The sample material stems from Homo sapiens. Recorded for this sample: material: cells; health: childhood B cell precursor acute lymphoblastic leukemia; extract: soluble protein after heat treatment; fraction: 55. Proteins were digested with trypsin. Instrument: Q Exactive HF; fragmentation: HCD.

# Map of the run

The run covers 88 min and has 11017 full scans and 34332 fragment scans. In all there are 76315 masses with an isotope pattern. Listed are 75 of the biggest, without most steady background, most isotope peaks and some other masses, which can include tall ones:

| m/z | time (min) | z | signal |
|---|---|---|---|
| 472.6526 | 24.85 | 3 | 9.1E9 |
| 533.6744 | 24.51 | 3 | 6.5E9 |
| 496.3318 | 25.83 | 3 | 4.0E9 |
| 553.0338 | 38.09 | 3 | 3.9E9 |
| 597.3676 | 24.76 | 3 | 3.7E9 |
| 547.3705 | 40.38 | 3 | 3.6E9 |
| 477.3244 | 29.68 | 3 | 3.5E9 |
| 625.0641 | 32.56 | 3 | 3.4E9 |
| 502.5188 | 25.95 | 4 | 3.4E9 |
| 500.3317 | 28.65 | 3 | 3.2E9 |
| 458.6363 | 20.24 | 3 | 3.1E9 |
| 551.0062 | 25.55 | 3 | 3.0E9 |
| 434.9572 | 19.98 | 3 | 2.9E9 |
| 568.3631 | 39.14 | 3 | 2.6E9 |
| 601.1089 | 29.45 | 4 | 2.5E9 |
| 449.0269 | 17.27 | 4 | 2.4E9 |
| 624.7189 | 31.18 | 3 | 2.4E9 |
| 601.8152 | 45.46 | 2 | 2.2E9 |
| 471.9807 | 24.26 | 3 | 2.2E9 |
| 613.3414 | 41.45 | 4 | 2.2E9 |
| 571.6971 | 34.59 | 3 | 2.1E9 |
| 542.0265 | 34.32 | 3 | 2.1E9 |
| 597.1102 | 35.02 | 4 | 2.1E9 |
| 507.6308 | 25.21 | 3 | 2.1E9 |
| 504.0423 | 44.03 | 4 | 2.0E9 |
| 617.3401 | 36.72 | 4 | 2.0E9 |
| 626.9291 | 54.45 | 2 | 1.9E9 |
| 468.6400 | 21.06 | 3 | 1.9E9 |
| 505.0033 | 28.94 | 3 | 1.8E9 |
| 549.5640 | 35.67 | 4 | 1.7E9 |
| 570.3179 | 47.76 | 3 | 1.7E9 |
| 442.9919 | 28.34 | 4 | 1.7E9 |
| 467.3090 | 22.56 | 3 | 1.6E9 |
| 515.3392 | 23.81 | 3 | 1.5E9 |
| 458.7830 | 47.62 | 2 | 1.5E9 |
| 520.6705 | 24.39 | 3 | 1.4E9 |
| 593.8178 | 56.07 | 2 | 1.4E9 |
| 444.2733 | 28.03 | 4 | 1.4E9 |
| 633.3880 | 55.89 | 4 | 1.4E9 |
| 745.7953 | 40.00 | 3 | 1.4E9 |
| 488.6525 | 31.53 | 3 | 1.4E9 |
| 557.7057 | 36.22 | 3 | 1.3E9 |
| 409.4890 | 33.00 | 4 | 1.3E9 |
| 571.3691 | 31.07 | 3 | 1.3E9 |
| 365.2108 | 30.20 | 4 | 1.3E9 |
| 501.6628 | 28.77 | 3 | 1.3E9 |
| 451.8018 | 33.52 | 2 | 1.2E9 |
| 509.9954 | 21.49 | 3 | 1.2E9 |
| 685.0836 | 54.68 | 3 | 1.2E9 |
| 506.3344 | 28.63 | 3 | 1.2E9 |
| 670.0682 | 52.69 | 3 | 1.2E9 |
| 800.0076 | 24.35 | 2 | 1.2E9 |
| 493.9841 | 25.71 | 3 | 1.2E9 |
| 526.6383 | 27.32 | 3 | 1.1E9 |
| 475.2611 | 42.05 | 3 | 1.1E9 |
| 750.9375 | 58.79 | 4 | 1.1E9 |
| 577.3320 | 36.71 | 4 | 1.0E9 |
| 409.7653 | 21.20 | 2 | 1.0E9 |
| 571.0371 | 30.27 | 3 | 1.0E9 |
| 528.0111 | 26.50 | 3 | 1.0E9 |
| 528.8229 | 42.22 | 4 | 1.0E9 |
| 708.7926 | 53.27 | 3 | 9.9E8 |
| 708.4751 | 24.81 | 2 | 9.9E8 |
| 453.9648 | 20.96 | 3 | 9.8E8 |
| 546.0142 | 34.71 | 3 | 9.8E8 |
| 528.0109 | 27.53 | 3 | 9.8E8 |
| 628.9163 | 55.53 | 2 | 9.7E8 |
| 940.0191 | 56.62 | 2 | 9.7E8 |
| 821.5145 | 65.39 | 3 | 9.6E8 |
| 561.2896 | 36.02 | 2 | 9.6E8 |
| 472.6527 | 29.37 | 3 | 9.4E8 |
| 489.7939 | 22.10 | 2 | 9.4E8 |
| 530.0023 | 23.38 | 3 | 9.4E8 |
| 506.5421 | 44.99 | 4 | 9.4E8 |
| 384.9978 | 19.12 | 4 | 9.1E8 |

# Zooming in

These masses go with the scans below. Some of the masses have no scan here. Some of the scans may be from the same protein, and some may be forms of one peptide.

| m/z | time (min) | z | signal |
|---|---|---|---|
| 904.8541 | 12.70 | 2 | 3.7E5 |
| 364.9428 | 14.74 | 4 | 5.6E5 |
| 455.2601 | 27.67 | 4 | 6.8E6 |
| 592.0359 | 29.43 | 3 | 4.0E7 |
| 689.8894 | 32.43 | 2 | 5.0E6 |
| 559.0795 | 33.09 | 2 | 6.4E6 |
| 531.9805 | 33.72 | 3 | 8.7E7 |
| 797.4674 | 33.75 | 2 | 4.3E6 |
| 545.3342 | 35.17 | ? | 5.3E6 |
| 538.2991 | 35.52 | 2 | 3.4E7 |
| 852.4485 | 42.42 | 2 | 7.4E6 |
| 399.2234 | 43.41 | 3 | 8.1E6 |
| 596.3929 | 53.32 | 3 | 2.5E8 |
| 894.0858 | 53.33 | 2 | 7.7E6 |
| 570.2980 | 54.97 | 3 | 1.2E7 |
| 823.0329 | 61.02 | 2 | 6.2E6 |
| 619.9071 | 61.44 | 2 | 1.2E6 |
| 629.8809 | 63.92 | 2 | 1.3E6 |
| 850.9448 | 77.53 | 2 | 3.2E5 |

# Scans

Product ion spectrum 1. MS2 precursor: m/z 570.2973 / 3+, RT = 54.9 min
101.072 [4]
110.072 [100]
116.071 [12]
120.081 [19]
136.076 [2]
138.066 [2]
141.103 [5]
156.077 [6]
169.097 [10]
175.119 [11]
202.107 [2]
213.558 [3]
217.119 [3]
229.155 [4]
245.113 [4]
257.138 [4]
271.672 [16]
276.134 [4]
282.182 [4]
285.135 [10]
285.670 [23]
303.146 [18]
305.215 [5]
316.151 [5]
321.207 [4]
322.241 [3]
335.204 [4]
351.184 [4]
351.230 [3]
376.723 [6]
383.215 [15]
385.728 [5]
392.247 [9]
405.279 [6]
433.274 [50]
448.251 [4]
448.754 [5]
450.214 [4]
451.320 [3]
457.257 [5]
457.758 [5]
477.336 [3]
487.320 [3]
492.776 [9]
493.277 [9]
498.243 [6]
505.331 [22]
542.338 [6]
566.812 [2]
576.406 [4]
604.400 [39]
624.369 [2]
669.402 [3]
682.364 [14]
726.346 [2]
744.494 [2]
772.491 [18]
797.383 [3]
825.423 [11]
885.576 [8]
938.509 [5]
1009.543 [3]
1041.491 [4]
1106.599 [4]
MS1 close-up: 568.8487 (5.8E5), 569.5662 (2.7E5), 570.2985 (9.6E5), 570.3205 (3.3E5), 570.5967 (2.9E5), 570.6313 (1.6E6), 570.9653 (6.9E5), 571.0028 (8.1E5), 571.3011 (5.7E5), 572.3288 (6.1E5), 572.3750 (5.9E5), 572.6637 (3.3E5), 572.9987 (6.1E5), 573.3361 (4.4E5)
What it could be:
#1 [+304.2071]-QHVTE[+14.0157]AFQFHF [highly likely]
What each peak is: 303.146: y2+, 450.214: y3+, 433.274: b1+, 285.670: b2++, 669.402: b3+, 335.204: b3++, 385.728: b4++, 457.257: b5++, 492.776: b6++, 285.135: y2-H2O+, 376.723: b4-H2O++, 448.251: b5-H2O++, 405.279: a1+, 542.338: a2+, 217.119: internal-TE[+14.0157]-CO, 245.113: internal-TE[+14.0157], 276.134: internal-FQ, 316.151: internal-TE[+14.0157]A, 101.072: imm Q, 110.072: imm H, 120.081: imm F, 305.215: tag ion, 448.754: b5-H2O++ 13C, 457.758: b5++ 13C, 493.277: b6++ 13C

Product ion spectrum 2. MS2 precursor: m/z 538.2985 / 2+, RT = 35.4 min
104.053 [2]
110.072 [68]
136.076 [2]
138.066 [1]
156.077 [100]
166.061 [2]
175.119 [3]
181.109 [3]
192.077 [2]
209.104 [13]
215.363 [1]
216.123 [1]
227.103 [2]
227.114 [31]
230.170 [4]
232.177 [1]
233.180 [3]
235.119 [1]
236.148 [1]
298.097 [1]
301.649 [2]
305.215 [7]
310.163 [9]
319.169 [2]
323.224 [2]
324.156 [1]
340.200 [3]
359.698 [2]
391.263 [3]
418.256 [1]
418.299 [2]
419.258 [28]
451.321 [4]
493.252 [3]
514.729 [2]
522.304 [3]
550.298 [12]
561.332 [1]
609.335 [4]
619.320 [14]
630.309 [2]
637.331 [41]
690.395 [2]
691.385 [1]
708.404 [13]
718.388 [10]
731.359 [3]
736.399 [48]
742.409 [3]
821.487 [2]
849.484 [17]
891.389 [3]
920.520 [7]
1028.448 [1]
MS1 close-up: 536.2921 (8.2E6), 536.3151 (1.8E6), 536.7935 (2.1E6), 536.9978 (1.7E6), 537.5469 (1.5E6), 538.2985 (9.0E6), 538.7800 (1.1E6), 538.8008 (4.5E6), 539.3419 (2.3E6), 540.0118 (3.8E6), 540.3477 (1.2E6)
What it could be:
#1 [+304.2071]-NMSVIAH [almost certain]
What each peak is: 156.077: y1+, 227.114: y2+, 340.200: y3+, 419.258: b1+, 550.298: b2+, 637.331: b3+, 736.399: b4+, 849.484: b5+, 920.520: b6+, 138.066: y1-H2O+, 209.104: y2-H2O+, 619.320: b3-H2O+, 718.388: b4-H2O+, 391.263: a1+, 522.304: a2+, 609.335: a3+, 708.404: a4+, 821.487: a5+, 104.053: imm M, 110.072: imm H, 305.215: tag ion

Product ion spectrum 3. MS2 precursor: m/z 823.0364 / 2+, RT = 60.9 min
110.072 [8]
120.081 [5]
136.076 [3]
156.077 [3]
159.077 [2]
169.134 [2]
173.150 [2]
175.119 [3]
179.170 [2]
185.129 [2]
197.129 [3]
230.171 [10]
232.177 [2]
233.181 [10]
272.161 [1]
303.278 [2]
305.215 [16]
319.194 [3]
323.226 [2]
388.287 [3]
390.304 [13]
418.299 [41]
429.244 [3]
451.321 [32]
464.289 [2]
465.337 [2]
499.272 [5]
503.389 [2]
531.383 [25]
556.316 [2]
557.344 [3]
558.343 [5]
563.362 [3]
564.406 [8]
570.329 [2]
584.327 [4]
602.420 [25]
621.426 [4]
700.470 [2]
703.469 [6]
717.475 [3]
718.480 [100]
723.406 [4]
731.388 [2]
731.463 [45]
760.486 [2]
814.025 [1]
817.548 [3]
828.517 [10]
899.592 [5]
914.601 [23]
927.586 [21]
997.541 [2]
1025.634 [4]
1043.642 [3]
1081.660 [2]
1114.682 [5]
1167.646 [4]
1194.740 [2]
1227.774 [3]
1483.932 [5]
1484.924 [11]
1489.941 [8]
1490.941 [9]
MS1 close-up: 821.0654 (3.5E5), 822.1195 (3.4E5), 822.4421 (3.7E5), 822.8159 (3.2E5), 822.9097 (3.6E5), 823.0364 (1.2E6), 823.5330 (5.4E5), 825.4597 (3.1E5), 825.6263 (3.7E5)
What it could be:
#1 [+304.2071]-LLAEPVPGIK[+304.2071] [almost certain]
What each peak is: 451.321: y1+, 564.406: y2+, 621.426: y3+, 718.480: y4+, 817.548: y5+, 914.601: y6+, 1043.642: y7+, 1114.682: y8+, 1227.774: y9+, 418.299: b1+, 531.383: b2+, 602.420: b3+, 731.463: b4+, 828.517: b5+, 927.586: b6+, 1081.660: b8+, 1194.740: b9+, 700.470: y4-H2O+, 1025.634: y7-H2O+, 390.304: a1+, 503.389: a2+, 703.469: a4+, 899.592: a6+, 814.025: precursor-H2O++, 169.134: internal-PV-CO, 185.129: internal-LA, 197.129: internal-PV, 464.289: internal-PVPGI, 305.215: tag ion

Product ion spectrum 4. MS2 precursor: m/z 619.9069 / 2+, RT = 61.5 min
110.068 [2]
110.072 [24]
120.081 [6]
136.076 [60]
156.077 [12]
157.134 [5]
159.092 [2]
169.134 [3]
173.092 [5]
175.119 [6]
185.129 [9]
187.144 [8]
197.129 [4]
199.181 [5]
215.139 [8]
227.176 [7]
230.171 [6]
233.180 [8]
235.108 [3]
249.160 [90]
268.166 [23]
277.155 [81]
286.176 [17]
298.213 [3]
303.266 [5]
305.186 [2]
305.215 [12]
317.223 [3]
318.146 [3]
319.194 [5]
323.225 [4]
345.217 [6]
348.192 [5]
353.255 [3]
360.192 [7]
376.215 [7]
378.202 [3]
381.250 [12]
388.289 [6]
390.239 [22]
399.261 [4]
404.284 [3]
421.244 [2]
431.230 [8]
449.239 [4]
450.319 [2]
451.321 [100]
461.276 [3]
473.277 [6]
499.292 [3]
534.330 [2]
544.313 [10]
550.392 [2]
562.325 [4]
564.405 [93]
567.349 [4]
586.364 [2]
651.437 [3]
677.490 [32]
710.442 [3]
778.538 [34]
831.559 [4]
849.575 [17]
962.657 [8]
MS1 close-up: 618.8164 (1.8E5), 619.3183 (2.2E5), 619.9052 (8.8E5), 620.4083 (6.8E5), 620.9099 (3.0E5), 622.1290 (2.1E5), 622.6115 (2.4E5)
What it could be:
#1 YILATLLK[+304.2071] [almost certain]
What each peak is: 451.321: y1+, 564.405: y2+, 677.490: y3+, 778.538: y4+, 849.575: y5+, 962.657: y6+, 277.155: b2+, 390.239: b3+, 461.276: b4+, 562.325: b5+, 831.559: y5-H2O+, 544.313: b5-H2O+, 249.160: a2+, 534.330: a5+, 157.134: internal-LA-CO, 173.092: internal-AT, 185.129: internal-LA, 187.144: internal-TL-CO, 197.129: internal-TL-H2O, 199.181: internal-IL-CO, 215.139: internal-TL, 227.176: internal-IL, 268.166: internal-LAT-H2O, 286.176: internal-LAT, 298.213: internal-ILA, 399.261: internal-ILAT, 136.076: imm Y, 305.215: tag ion

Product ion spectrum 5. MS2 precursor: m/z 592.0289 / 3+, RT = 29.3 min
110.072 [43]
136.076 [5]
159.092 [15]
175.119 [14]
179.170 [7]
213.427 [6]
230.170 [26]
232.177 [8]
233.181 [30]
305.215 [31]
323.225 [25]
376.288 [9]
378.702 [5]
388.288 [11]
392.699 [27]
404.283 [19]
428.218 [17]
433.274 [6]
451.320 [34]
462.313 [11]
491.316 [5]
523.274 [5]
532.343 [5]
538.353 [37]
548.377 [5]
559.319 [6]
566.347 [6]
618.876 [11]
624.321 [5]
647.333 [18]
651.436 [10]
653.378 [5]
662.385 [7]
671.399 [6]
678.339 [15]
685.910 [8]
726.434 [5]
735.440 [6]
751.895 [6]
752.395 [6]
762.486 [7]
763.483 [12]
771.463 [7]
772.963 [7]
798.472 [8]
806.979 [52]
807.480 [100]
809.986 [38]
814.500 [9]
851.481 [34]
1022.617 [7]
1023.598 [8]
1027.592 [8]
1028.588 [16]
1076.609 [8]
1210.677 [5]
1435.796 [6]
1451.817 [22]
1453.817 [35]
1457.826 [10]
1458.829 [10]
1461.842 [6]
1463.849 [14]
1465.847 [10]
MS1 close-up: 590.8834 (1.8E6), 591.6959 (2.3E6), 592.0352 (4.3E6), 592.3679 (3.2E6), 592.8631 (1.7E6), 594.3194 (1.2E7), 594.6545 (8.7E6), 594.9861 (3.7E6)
What it could be:
#1 [+304.2071]-VSK[+304.2071]PTDSK[+304.2071] [highly likely]
What each peak is: 451.320: y1+, 538.353: y2+, 653.378: y3+, 851.481: y5+, 685.910: y7++, 404.283: b1+, 491.316: b2+, 462.313: b3++, 618.876: b6++, 376.288: a1+, 305.215: tag ion

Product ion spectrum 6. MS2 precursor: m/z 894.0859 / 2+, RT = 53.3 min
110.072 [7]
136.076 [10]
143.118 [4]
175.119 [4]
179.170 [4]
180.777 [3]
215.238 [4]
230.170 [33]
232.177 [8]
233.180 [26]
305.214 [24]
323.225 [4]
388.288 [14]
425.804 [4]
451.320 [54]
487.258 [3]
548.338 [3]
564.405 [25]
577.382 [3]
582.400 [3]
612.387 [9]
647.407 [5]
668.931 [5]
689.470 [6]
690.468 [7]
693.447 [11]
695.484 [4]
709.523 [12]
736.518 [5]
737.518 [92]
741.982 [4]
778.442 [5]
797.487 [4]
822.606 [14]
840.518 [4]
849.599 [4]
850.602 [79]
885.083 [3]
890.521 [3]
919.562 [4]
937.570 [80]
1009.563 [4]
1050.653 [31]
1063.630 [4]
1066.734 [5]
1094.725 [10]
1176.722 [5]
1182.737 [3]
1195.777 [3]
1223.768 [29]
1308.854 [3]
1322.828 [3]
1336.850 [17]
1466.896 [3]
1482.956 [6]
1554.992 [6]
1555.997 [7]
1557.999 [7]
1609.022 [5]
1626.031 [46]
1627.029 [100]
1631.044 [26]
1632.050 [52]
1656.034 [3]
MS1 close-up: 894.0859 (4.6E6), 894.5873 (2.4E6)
What it could be:
#1 [+304.2071]-K[+304.2071]LPFEIK[+304.2071] [almost certain]
What each peak is: 451.320: y1+, 564.405: y2+, 693.447: y3+, 840.518: y4+, 937.570: y5+, 1050.653: y6+, 737.518: b1+, 850.602: b2+, 1094.725: b4+, 1223.768: b5+, 612.387: b5++, 1336.850: b6+, 668.931: b6++, 919.562: y5-H2O+, 709.523: a1+, 822.606: a2+, 1066.734: a4+, 1195.777: a5+, 1308.854: a6+, 885.083: precursor-H2O++, 487.258: internal-LPFE, 305.214: tag ion

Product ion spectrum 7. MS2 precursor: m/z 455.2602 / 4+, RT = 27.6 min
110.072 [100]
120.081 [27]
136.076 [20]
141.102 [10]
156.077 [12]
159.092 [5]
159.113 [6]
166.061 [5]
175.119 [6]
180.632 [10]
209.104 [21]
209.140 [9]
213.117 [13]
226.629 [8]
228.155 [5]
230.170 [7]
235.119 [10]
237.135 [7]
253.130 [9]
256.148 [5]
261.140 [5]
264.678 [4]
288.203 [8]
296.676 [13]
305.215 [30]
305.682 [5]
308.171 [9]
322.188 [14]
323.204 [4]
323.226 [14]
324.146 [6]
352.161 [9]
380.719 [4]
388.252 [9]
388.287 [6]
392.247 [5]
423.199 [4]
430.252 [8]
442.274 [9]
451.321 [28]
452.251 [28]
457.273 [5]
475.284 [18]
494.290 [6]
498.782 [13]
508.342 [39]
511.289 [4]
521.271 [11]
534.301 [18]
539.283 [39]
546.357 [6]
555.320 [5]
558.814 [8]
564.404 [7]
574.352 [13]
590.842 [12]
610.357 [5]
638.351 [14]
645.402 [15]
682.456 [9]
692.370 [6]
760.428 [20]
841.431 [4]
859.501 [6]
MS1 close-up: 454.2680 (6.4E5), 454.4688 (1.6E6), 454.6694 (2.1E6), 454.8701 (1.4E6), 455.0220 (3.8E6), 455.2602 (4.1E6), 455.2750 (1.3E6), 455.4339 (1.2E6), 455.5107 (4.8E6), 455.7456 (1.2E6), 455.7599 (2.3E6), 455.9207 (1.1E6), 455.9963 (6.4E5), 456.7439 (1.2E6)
What it could be:
#1 [+304.2071]-M[+15.9949]SVIAHVDHGK[+304.2071] [almost certain]
What each peak is: 451.321: y1+, 508.342: y2+, 645.402: y3+, 323.204: y3++, 760.428: y4+, 380.719: y4++, 859.501: y5+, 430.252: y5++, 498.782: y6++, 534.301: y7++, 590.842: y8++, 452.251: b1+, 539.283: b2+, 638.351: b3+, 475.284: b2-CH4SO+, 521.271: b2-H2O+, 574.352: b3-CH4SO+, 511.289: a2+, 610.357: a3+, 209.104: internal-AH, 209.140: internal-HV-CO, 237.135: internal-HV, 308.171: internal-AHV, 322.188: internal-IAH, 352.161: internal-HVD, 423.199: internal-AHVD, 110.072: imm H, 305.215: tag ion

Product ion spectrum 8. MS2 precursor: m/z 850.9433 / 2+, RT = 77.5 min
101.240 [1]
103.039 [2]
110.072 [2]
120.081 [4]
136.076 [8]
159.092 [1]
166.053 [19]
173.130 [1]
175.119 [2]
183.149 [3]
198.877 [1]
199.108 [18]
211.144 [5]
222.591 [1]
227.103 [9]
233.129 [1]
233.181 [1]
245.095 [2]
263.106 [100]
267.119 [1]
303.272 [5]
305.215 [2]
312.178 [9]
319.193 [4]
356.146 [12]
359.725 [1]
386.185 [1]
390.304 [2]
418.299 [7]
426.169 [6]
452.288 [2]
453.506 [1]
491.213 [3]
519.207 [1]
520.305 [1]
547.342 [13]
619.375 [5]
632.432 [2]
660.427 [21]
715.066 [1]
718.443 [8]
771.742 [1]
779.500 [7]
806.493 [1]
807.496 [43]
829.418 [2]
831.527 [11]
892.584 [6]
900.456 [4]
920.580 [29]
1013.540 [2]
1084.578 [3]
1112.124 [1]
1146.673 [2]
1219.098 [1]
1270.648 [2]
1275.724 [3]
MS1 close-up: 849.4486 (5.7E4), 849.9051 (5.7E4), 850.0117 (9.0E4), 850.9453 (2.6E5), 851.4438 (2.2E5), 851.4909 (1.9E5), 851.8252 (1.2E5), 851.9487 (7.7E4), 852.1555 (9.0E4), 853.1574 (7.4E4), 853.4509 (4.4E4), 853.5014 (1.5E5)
What it could be:
#1 [+304.2071]-LELFLPEEYPM[+15.9949] [almost certain]
What each peak is: 166.053: y1+, 263.106: y2+, 426.169: y3+, 418.299: b1+, 547.342: b2+, 660.427: b3+, 807.496: b4+, 920.580: b5+, 1146.673: b7+, 1275.724: b8+, 199.108: y2-CH4SO+, 245.095: y2-H2O+, 491.213: y4-CH4SO+, 390.304: a1+, 632.432: a3+, 779.500: a4+, 892.584: a5+, 183.149: internal-LP-CO, 211.144: internal-LP, 227.103: internal-PE, 356.146: internal-PEE, 519.207: internal-PEEY, 120.081: imm F, 136.076: imm Y, 305.215: tag ion

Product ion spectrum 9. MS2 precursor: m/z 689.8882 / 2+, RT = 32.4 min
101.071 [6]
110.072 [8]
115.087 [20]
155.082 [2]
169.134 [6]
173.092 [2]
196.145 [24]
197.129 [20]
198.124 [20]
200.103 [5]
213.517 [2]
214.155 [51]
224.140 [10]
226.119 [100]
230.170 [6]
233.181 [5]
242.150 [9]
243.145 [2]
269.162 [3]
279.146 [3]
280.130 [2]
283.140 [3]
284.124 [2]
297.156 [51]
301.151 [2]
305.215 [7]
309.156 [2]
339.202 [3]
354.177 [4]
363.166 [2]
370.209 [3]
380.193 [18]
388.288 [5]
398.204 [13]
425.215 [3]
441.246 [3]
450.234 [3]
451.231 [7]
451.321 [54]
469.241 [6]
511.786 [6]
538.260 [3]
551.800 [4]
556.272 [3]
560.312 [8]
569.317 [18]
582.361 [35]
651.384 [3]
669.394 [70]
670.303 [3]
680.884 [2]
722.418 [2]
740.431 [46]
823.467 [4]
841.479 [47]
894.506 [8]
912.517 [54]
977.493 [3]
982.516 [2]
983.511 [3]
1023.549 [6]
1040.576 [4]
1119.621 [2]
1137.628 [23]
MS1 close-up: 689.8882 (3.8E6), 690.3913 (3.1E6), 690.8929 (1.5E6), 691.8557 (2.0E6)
What it could be:
#1 QIPQATASMK[+304.2071] [almost certain]
What each peak is: 451.321: y1+, 582.361: y2+, 669.394: y3+, 740.431: y4+, 841.479: y5+, 912.517: y6+, 1040.576: y7+, 1137.628: y8+, 569.317: y8++, 242.150: b2+, 339.202: b3+, 651.384: y3-H2O+, 722.418: y4-H2O+, 823.467: y5-H2O+, 894.506: y6-H2O+, 1023.549: y7-NH3+, 511.786: y7-H2O++, 1119.621: y8-H2O+, 560.312: y8-H2O++, 224.140: b2-H2O+, 450.234: b4-NH3+, 101.071: a1+, 214.155: a2+, 680.884: precursor-H2O++, 155.082: internal-AT-H2O, 173.092: internal-AT, 198.124: internal-PQ-CO, 200.103: internal-QA, 226.119: internal-PQ, 283.140: internal-QAT-H2O, 297.156: internal-PQA, 301.151: internal-QAT, 398.204: internal-PQAT, 469.241: internal-PQATA, 556.272: internal-PQATAS, 305.215: tag ion

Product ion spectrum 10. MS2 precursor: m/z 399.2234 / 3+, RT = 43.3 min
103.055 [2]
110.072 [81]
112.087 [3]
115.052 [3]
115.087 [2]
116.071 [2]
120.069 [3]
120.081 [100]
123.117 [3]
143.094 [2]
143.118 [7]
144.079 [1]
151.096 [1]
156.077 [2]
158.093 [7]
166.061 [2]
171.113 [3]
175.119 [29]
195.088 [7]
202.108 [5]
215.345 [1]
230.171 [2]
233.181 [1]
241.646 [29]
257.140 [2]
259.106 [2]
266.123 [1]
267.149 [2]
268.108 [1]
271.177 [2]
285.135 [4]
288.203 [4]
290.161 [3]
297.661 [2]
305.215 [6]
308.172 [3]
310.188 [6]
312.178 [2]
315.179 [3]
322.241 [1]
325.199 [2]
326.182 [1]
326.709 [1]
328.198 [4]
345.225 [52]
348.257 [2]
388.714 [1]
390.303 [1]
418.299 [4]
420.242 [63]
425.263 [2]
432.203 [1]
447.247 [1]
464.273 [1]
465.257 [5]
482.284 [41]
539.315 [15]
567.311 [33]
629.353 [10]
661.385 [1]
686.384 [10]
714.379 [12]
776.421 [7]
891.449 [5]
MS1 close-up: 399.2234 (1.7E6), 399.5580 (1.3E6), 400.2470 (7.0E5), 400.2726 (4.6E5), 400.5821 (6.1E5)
What it could be:
#1 [+304.2071]-DFFHGLR [almost certain]
What each peak is: 175.119: y1+, 288.203: y2+, 345.225: y3+, 482.284: y4+, 241.646: y4++, 629.353: y5+, 315.179: y5++, 776.421: y6+, 388.714: y6++, 420.242: b1+, 567.311: b2+, 714.379: b3+, 158.093: y1-NH3+, 271.177: y2-NH3+, 328.198: y3-NH3+, 464.273: y4-H2O+, 465.257: y4-NH3+, 539.315: a2+, 686.384: a3+, 143.118: internal-GL-CO, 171.113: internal-GL, 195.088: internal-HG, 257.140: internal-FH-CO, 285.135: internal-FH, 308.172: internal-HGL, 432.203: internal-FFH, 110.072: imm H, 112.087: imm R-NH3, 120.081: imm F, 305.215: tag ion

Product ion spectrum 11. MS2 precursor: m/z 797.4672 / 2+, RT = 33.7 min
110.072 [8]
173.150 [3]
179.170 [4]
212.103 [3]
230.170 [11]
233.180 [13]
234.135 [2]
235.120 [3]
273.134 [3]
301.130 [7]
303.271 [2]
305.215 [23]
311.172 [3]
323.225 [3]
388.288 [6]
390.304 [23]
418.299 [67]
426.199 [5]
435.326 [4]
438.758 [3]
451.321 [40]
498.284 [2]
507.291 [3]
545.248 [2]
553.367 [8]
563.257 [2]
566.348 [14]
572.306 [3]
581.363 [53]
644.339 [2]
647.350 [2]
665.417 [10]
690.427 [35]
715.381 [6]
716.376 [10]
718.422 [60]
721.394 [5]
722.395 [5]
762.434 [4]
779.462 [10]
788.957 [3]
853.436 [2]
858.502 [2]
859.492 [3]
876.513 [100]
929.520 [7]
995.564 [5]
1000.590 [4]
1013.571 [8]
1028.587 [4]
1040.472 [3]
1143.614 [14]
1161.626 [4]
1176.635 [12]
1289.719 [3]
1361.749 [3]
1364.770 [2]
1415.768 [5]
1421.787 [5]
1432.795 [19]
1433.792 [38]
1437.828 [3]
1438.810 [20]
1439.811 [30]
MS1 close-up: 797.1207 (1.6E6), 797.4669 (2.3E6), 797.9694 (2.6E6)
What it could be:
#1 [+304.2071]-IYHPNVDK[+304.2071] [almost certain]
What each peak is: 451.321: y1+, 566.348: y2+, 665.417: y3+, 779.462: y4+, 876.513: y5+, 438.758: y5++, 1013.571: y6+, 507.291: y6++, 1176.635: y7+, 418.299: b1+, 581.363: b2+, 718.422: b3+, 929.520: b5+, 1028.587: b6+, 1143.614: b7+, 572.306: b7++, 762.434: y4-NH3+, 858.502: y5-H2O+, 859.492: y5-NH3+, 995.564: y6-H2O+, 498.284: y6-H2O++, 390.304: a1+, 553.367: a2+, 690.427: a3+, 1000.590: a6+, 788.957: precursor-NH3++, 212.103: internal-PN, 235.120: internal-HP, 273.134: internal-YH-CO, 301.130: internal-YH, 311.172: internal-PNV, 426.199: internal-PNVD, 110.072: imm H, 305.215: tag ion

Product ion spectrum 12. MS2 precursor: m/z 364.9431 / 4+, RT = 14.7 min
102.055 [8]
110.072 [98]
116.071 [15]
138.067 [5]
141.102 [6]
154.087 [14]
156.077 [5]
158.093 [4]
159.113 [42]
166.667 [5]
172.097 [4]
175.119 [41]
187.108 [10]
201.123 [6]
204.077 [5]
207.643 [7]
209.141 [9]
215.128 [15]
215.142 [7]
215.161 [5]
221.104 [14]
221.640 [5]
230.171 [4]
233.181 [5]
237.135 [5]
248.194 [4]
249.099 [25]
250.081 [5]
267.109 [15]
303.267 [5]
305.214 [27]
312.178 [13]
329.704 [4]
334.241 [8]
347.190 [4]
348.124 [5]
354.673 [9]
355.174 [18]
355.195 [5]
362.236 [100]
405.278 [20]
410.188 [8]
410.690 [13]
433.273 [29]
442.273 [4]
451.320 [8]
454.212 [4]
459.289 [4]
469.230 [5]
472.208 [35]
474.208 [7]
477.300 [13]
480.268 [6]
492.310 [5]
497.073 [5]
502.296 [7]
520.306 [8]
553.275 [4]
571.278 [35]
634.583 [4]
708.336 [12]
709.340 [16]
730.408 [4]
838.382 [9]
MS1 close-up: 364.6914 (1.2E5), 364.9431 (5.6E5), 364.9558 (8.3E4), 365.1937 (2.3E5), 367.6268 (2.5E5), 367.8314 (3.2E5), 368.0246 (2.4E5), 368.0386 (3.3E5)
What it could be:
#1 [+304.2071]-GASVEHVC[+57.0215]HR with an M+1 precursor [almost certain]
What each peak is: 175.119: y1+, 312.178: y2+, 472.208: y3+, 571.278: y4+, 708.336: y5+, 354.673: y5++, 362.236: b1+, 433.273: b2+, 520.306: b3+, 158.093: y1-NH3+, 410.188: y6-H2O++, 502.296: b3-H2O+, 730.408: b5-H2O+, 334.241: a1+, 405.278: a2+, 492.310: a3+, 159.113: internal-SV-CO, 187.108: internal-SV, 209.141: internal-HV-CO, 237.135: internal-HV, 249.099: internal-EH-H2O, 267.109: internal-EH, 102.055: imm E, 110.072: imm H, 305.214: tag ion, 355.174: y5++ 13C, 410.690: y6-H2O++ 13C, 709.340: y5+ 13C

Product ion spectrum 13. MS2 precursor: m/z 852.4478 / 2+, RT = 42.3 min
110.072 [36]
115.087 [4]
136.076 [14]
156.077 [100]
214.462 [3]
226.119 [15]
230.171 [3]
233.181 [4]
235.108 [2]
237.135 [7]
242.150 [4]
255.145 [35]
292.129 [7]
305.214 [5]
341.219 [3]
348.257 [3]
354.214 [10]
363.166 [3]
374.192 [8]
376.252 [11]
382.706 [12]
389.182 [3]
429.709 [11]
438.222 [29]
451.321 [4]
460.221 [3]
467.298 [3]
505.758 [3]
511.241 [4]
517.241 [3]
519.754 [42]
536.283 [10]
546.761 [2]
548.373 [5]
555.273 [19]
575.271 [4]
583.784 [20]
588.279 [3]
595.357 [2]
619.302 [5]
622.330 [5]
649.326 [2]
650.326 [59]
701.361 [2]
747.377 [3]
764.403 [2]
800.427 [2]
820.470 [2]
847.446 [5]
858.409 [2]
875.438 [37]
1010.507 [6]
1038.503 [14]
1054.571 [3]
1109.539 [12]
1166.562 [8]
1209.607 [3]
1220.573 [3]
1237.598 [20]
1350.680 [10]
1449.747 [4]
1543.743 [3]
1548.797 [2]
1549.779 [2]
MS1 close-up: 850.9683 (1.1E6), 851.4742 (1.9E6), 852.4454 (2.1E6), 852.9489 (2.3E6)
What it could be:
#1 [+304.2071]-AC[+57.0215]NPQYAGAIVVH [almost certain]
What each peak is: 156.077: y1+, 255.145: y2+, 354.214: y3+, 467.298: y4+, 595.357: y6+, 1054.571: y10+, 376.252: b1+, 536.283: b2+, 650.326: b3+, 747.377: b4+, 875.438: b5+, 1038.503: b6+, 1109.539: b7+, 1166.562: b8+, 1237.598: b9+, 1350.680: b10+, 1449.747: b11+, 237.135: y2-H2O+, 858.409: b5-NH3+, 1220.573: b9-NH3+, 348.257: a1+, 622.330: a3+, 847.446: a5+, 1010.507: a6+, 1209.607: a9+, 226.119: internal-PQ, 235.108: internal-YA, 242.150: internal-GAI, 292.129: internal-QY, 341.219: internal-GAIV, 363.166: internal-QYA, 389.182: internal-PQY, 460.221: internal-PQYA, 517.241: internal-PQYAG, 588.279: internal-PQYAGA, 110.072: imm H, 136.076: imm Y, 305.214: tag ion

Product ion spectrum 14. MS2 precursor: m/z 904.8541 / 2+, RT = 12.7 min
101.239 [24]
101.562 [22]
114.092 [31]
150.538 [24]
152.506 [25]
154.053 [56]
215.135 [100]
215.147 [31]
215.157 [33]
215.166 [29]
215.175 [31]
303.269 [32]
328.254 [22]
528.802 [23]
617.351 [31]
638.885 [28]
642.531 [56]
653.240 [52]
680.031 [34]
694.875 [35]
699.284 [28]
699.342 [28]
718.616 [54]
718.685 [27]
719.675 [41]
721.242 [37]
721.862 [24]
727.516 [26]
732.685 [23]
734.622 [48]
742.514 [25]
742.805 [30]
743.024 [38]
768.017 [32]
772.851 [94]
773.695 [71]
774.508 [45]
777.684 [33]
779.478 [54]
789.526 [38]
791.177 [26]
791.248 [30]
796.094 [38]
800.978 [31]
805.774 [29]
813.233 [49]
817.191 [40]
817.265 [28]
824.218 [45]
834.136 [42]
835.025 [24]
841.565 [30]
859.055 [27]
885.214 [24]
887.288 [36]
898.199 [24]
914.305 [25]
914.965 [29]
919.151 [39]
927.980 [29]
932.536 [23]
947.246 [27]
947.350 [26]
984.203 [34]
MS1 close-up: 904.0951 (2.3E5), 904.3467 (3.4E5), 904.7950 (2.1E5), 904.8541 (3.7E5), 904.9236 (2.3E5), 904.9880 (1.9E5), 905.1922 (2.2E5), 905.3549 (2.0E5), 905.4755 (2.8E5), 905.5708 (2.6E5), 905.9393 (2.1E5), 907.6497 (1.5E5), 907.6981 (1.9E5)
What it could be: none found

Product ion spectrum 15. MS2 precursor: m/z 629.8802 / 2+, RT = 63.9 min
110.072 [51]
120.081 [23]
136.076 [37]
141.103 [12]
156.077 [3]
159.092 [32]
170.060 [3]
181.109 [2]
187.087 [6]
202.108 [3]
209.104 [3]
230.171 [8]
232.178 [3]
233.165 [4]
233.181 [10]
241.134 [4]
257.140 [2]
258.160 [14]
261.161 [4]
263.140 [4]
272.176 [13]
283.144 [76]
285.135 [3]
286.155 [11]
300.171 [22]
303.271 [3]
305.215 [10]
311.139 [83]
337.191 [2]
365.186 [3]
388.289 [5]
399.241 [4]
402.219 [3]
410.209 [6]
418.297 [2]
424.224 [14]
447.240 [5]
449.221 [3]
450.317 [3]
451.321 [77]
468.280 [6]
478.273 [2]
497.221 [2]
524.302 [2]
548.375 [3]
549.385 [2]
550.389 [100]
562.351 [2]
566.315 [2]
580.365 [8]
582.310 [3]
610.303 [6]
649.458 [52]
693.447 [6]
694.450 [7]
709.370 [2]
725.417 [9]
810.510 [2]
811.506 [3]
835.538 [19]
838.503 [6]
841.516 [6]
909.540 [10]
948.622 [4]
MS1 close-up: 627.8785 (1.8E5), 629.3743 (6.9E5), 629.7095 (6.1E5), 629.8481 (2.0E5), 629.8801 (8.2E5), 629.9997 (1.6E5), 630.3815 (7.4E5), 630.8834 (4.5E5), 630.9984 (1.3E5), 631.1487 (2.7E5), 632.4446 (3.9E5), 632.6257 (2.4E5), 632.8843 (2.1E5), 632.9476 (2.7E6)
What it could be:
#1 YFLWVVK[+304.2071] [highly likely]
What each peak is: 451.321: y1+, 550.389: y2+, 649.458: y3+, 835.538: y4+, 948.622: y5+, 311.139: b2+, 424.224: b3+, 610.303: b4+, 709.370: b5+, 283.144: a2+, 582.310: a4+, 233.165: internal-FL-CO, 258.160: internal-WV-CO, 261.161: internal-FL, 272.176: internal-LW-CO, 286.155: internal-WV, 300.171: internal-LW, 399.241: internal-LWV, 447.240: internal-FLW, 120.081: imm F, 136.076: imm Y, 159.092: imm W, 305.215: tag ion

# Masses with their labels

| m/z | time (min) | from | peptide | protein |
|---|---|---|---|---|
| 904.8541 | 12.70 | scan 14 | no label | - |
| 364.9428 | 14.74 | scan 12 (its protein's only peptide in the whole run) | [+304.2071]-GASVEHVC[+57.0215]HR with an M+1 precursor | DRG2 (rests on one peptide) |
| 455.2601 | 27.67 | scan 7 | [+304.2071]-M[+15.9949]SVIAHVDHGK[+304.2071] | EEF2 |
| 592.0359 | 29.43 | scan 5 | [+304.2071]-VSK[+304.2071]PTDSK[+304.2071] | DARS2 |
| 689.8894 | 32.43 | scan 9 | QIPQATASMK[+304.2071] | PHGDH |
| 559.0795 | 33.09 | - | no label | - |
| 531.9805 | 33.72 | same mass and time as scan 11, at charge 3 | [+304.2071]-IYHPNVDK[+304.2071] | UBE2N (or a close relative) |
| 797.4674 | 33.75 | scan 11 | [+304.2071]-IYHPNVDK[+304.2071] | UBE2N (or a close relative) |
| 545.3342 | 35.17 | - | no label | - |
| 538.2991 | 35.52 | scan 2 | [+304.2071]-NMSVIAH | EEF2 |
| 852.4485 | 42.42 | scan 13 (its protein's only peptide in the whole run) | [+304.2071]-AC[+57.0215]NPQYAGAIVVH | PTPRA (rests on one peptide) |
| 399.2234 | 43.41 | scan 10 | [+304.2071]-DFFHGLR | RBM12 |
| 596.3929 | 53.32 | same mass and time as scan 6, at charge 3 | [+304.2071]-K[+304.2071]LPFEIK[+304.2071] | DARS2 |
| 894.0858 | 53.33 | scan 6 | [+304.2071]-K[+304.2071]LPFEIK[+304.2071] | DARS2 |
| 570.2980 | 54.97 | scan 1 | [+304.2071]-QHVTE[+14.0157]AFQFHF | PHGDH |
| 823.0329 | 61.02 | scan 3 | [+304.2071]-LLAEPVPGIK[+304.2071] | UBE2N (or a close relative) |
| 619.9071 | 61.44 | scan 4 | YILATLLK[+304.2071] | DARS2 |
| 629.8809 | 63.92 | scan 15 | YFLWVVK[+304.2071] | GRB2 |
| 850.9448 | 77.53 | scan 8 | [+304.2071]-LELFLPEEYPM[+15.9949] | UBE2N |

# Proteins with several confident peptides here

- Scans 1 and 9: 2 peptides of D-3-phosphoglycerate dehydrogenase (PHGDH, O43175). These scans cover residues 120-129 and 523-533 of its 533 residues.
- Scans 2 and 7: 2 peptides of Elongation factor 2 (EEF2, P13639). These scans cover residues 21-32 of its 858 residues.
- Scans 3, 8 and 11: 3 peptides of Ubiquitin-conjugating enzyme E2 N (UBE2N, P61088). These scans cover residues 15-24, 54-64 and 75-82 of its 152 residues. 2 of the peptides could also come from a close relative.
- Scans 4, 5 and 6: 3 peptides of Aspartate--tRNA ligase, mitochondrial (DARS2, Q6PI48). These scans cover residues 154-160, 551-558 and 633-640 of its 645 residues.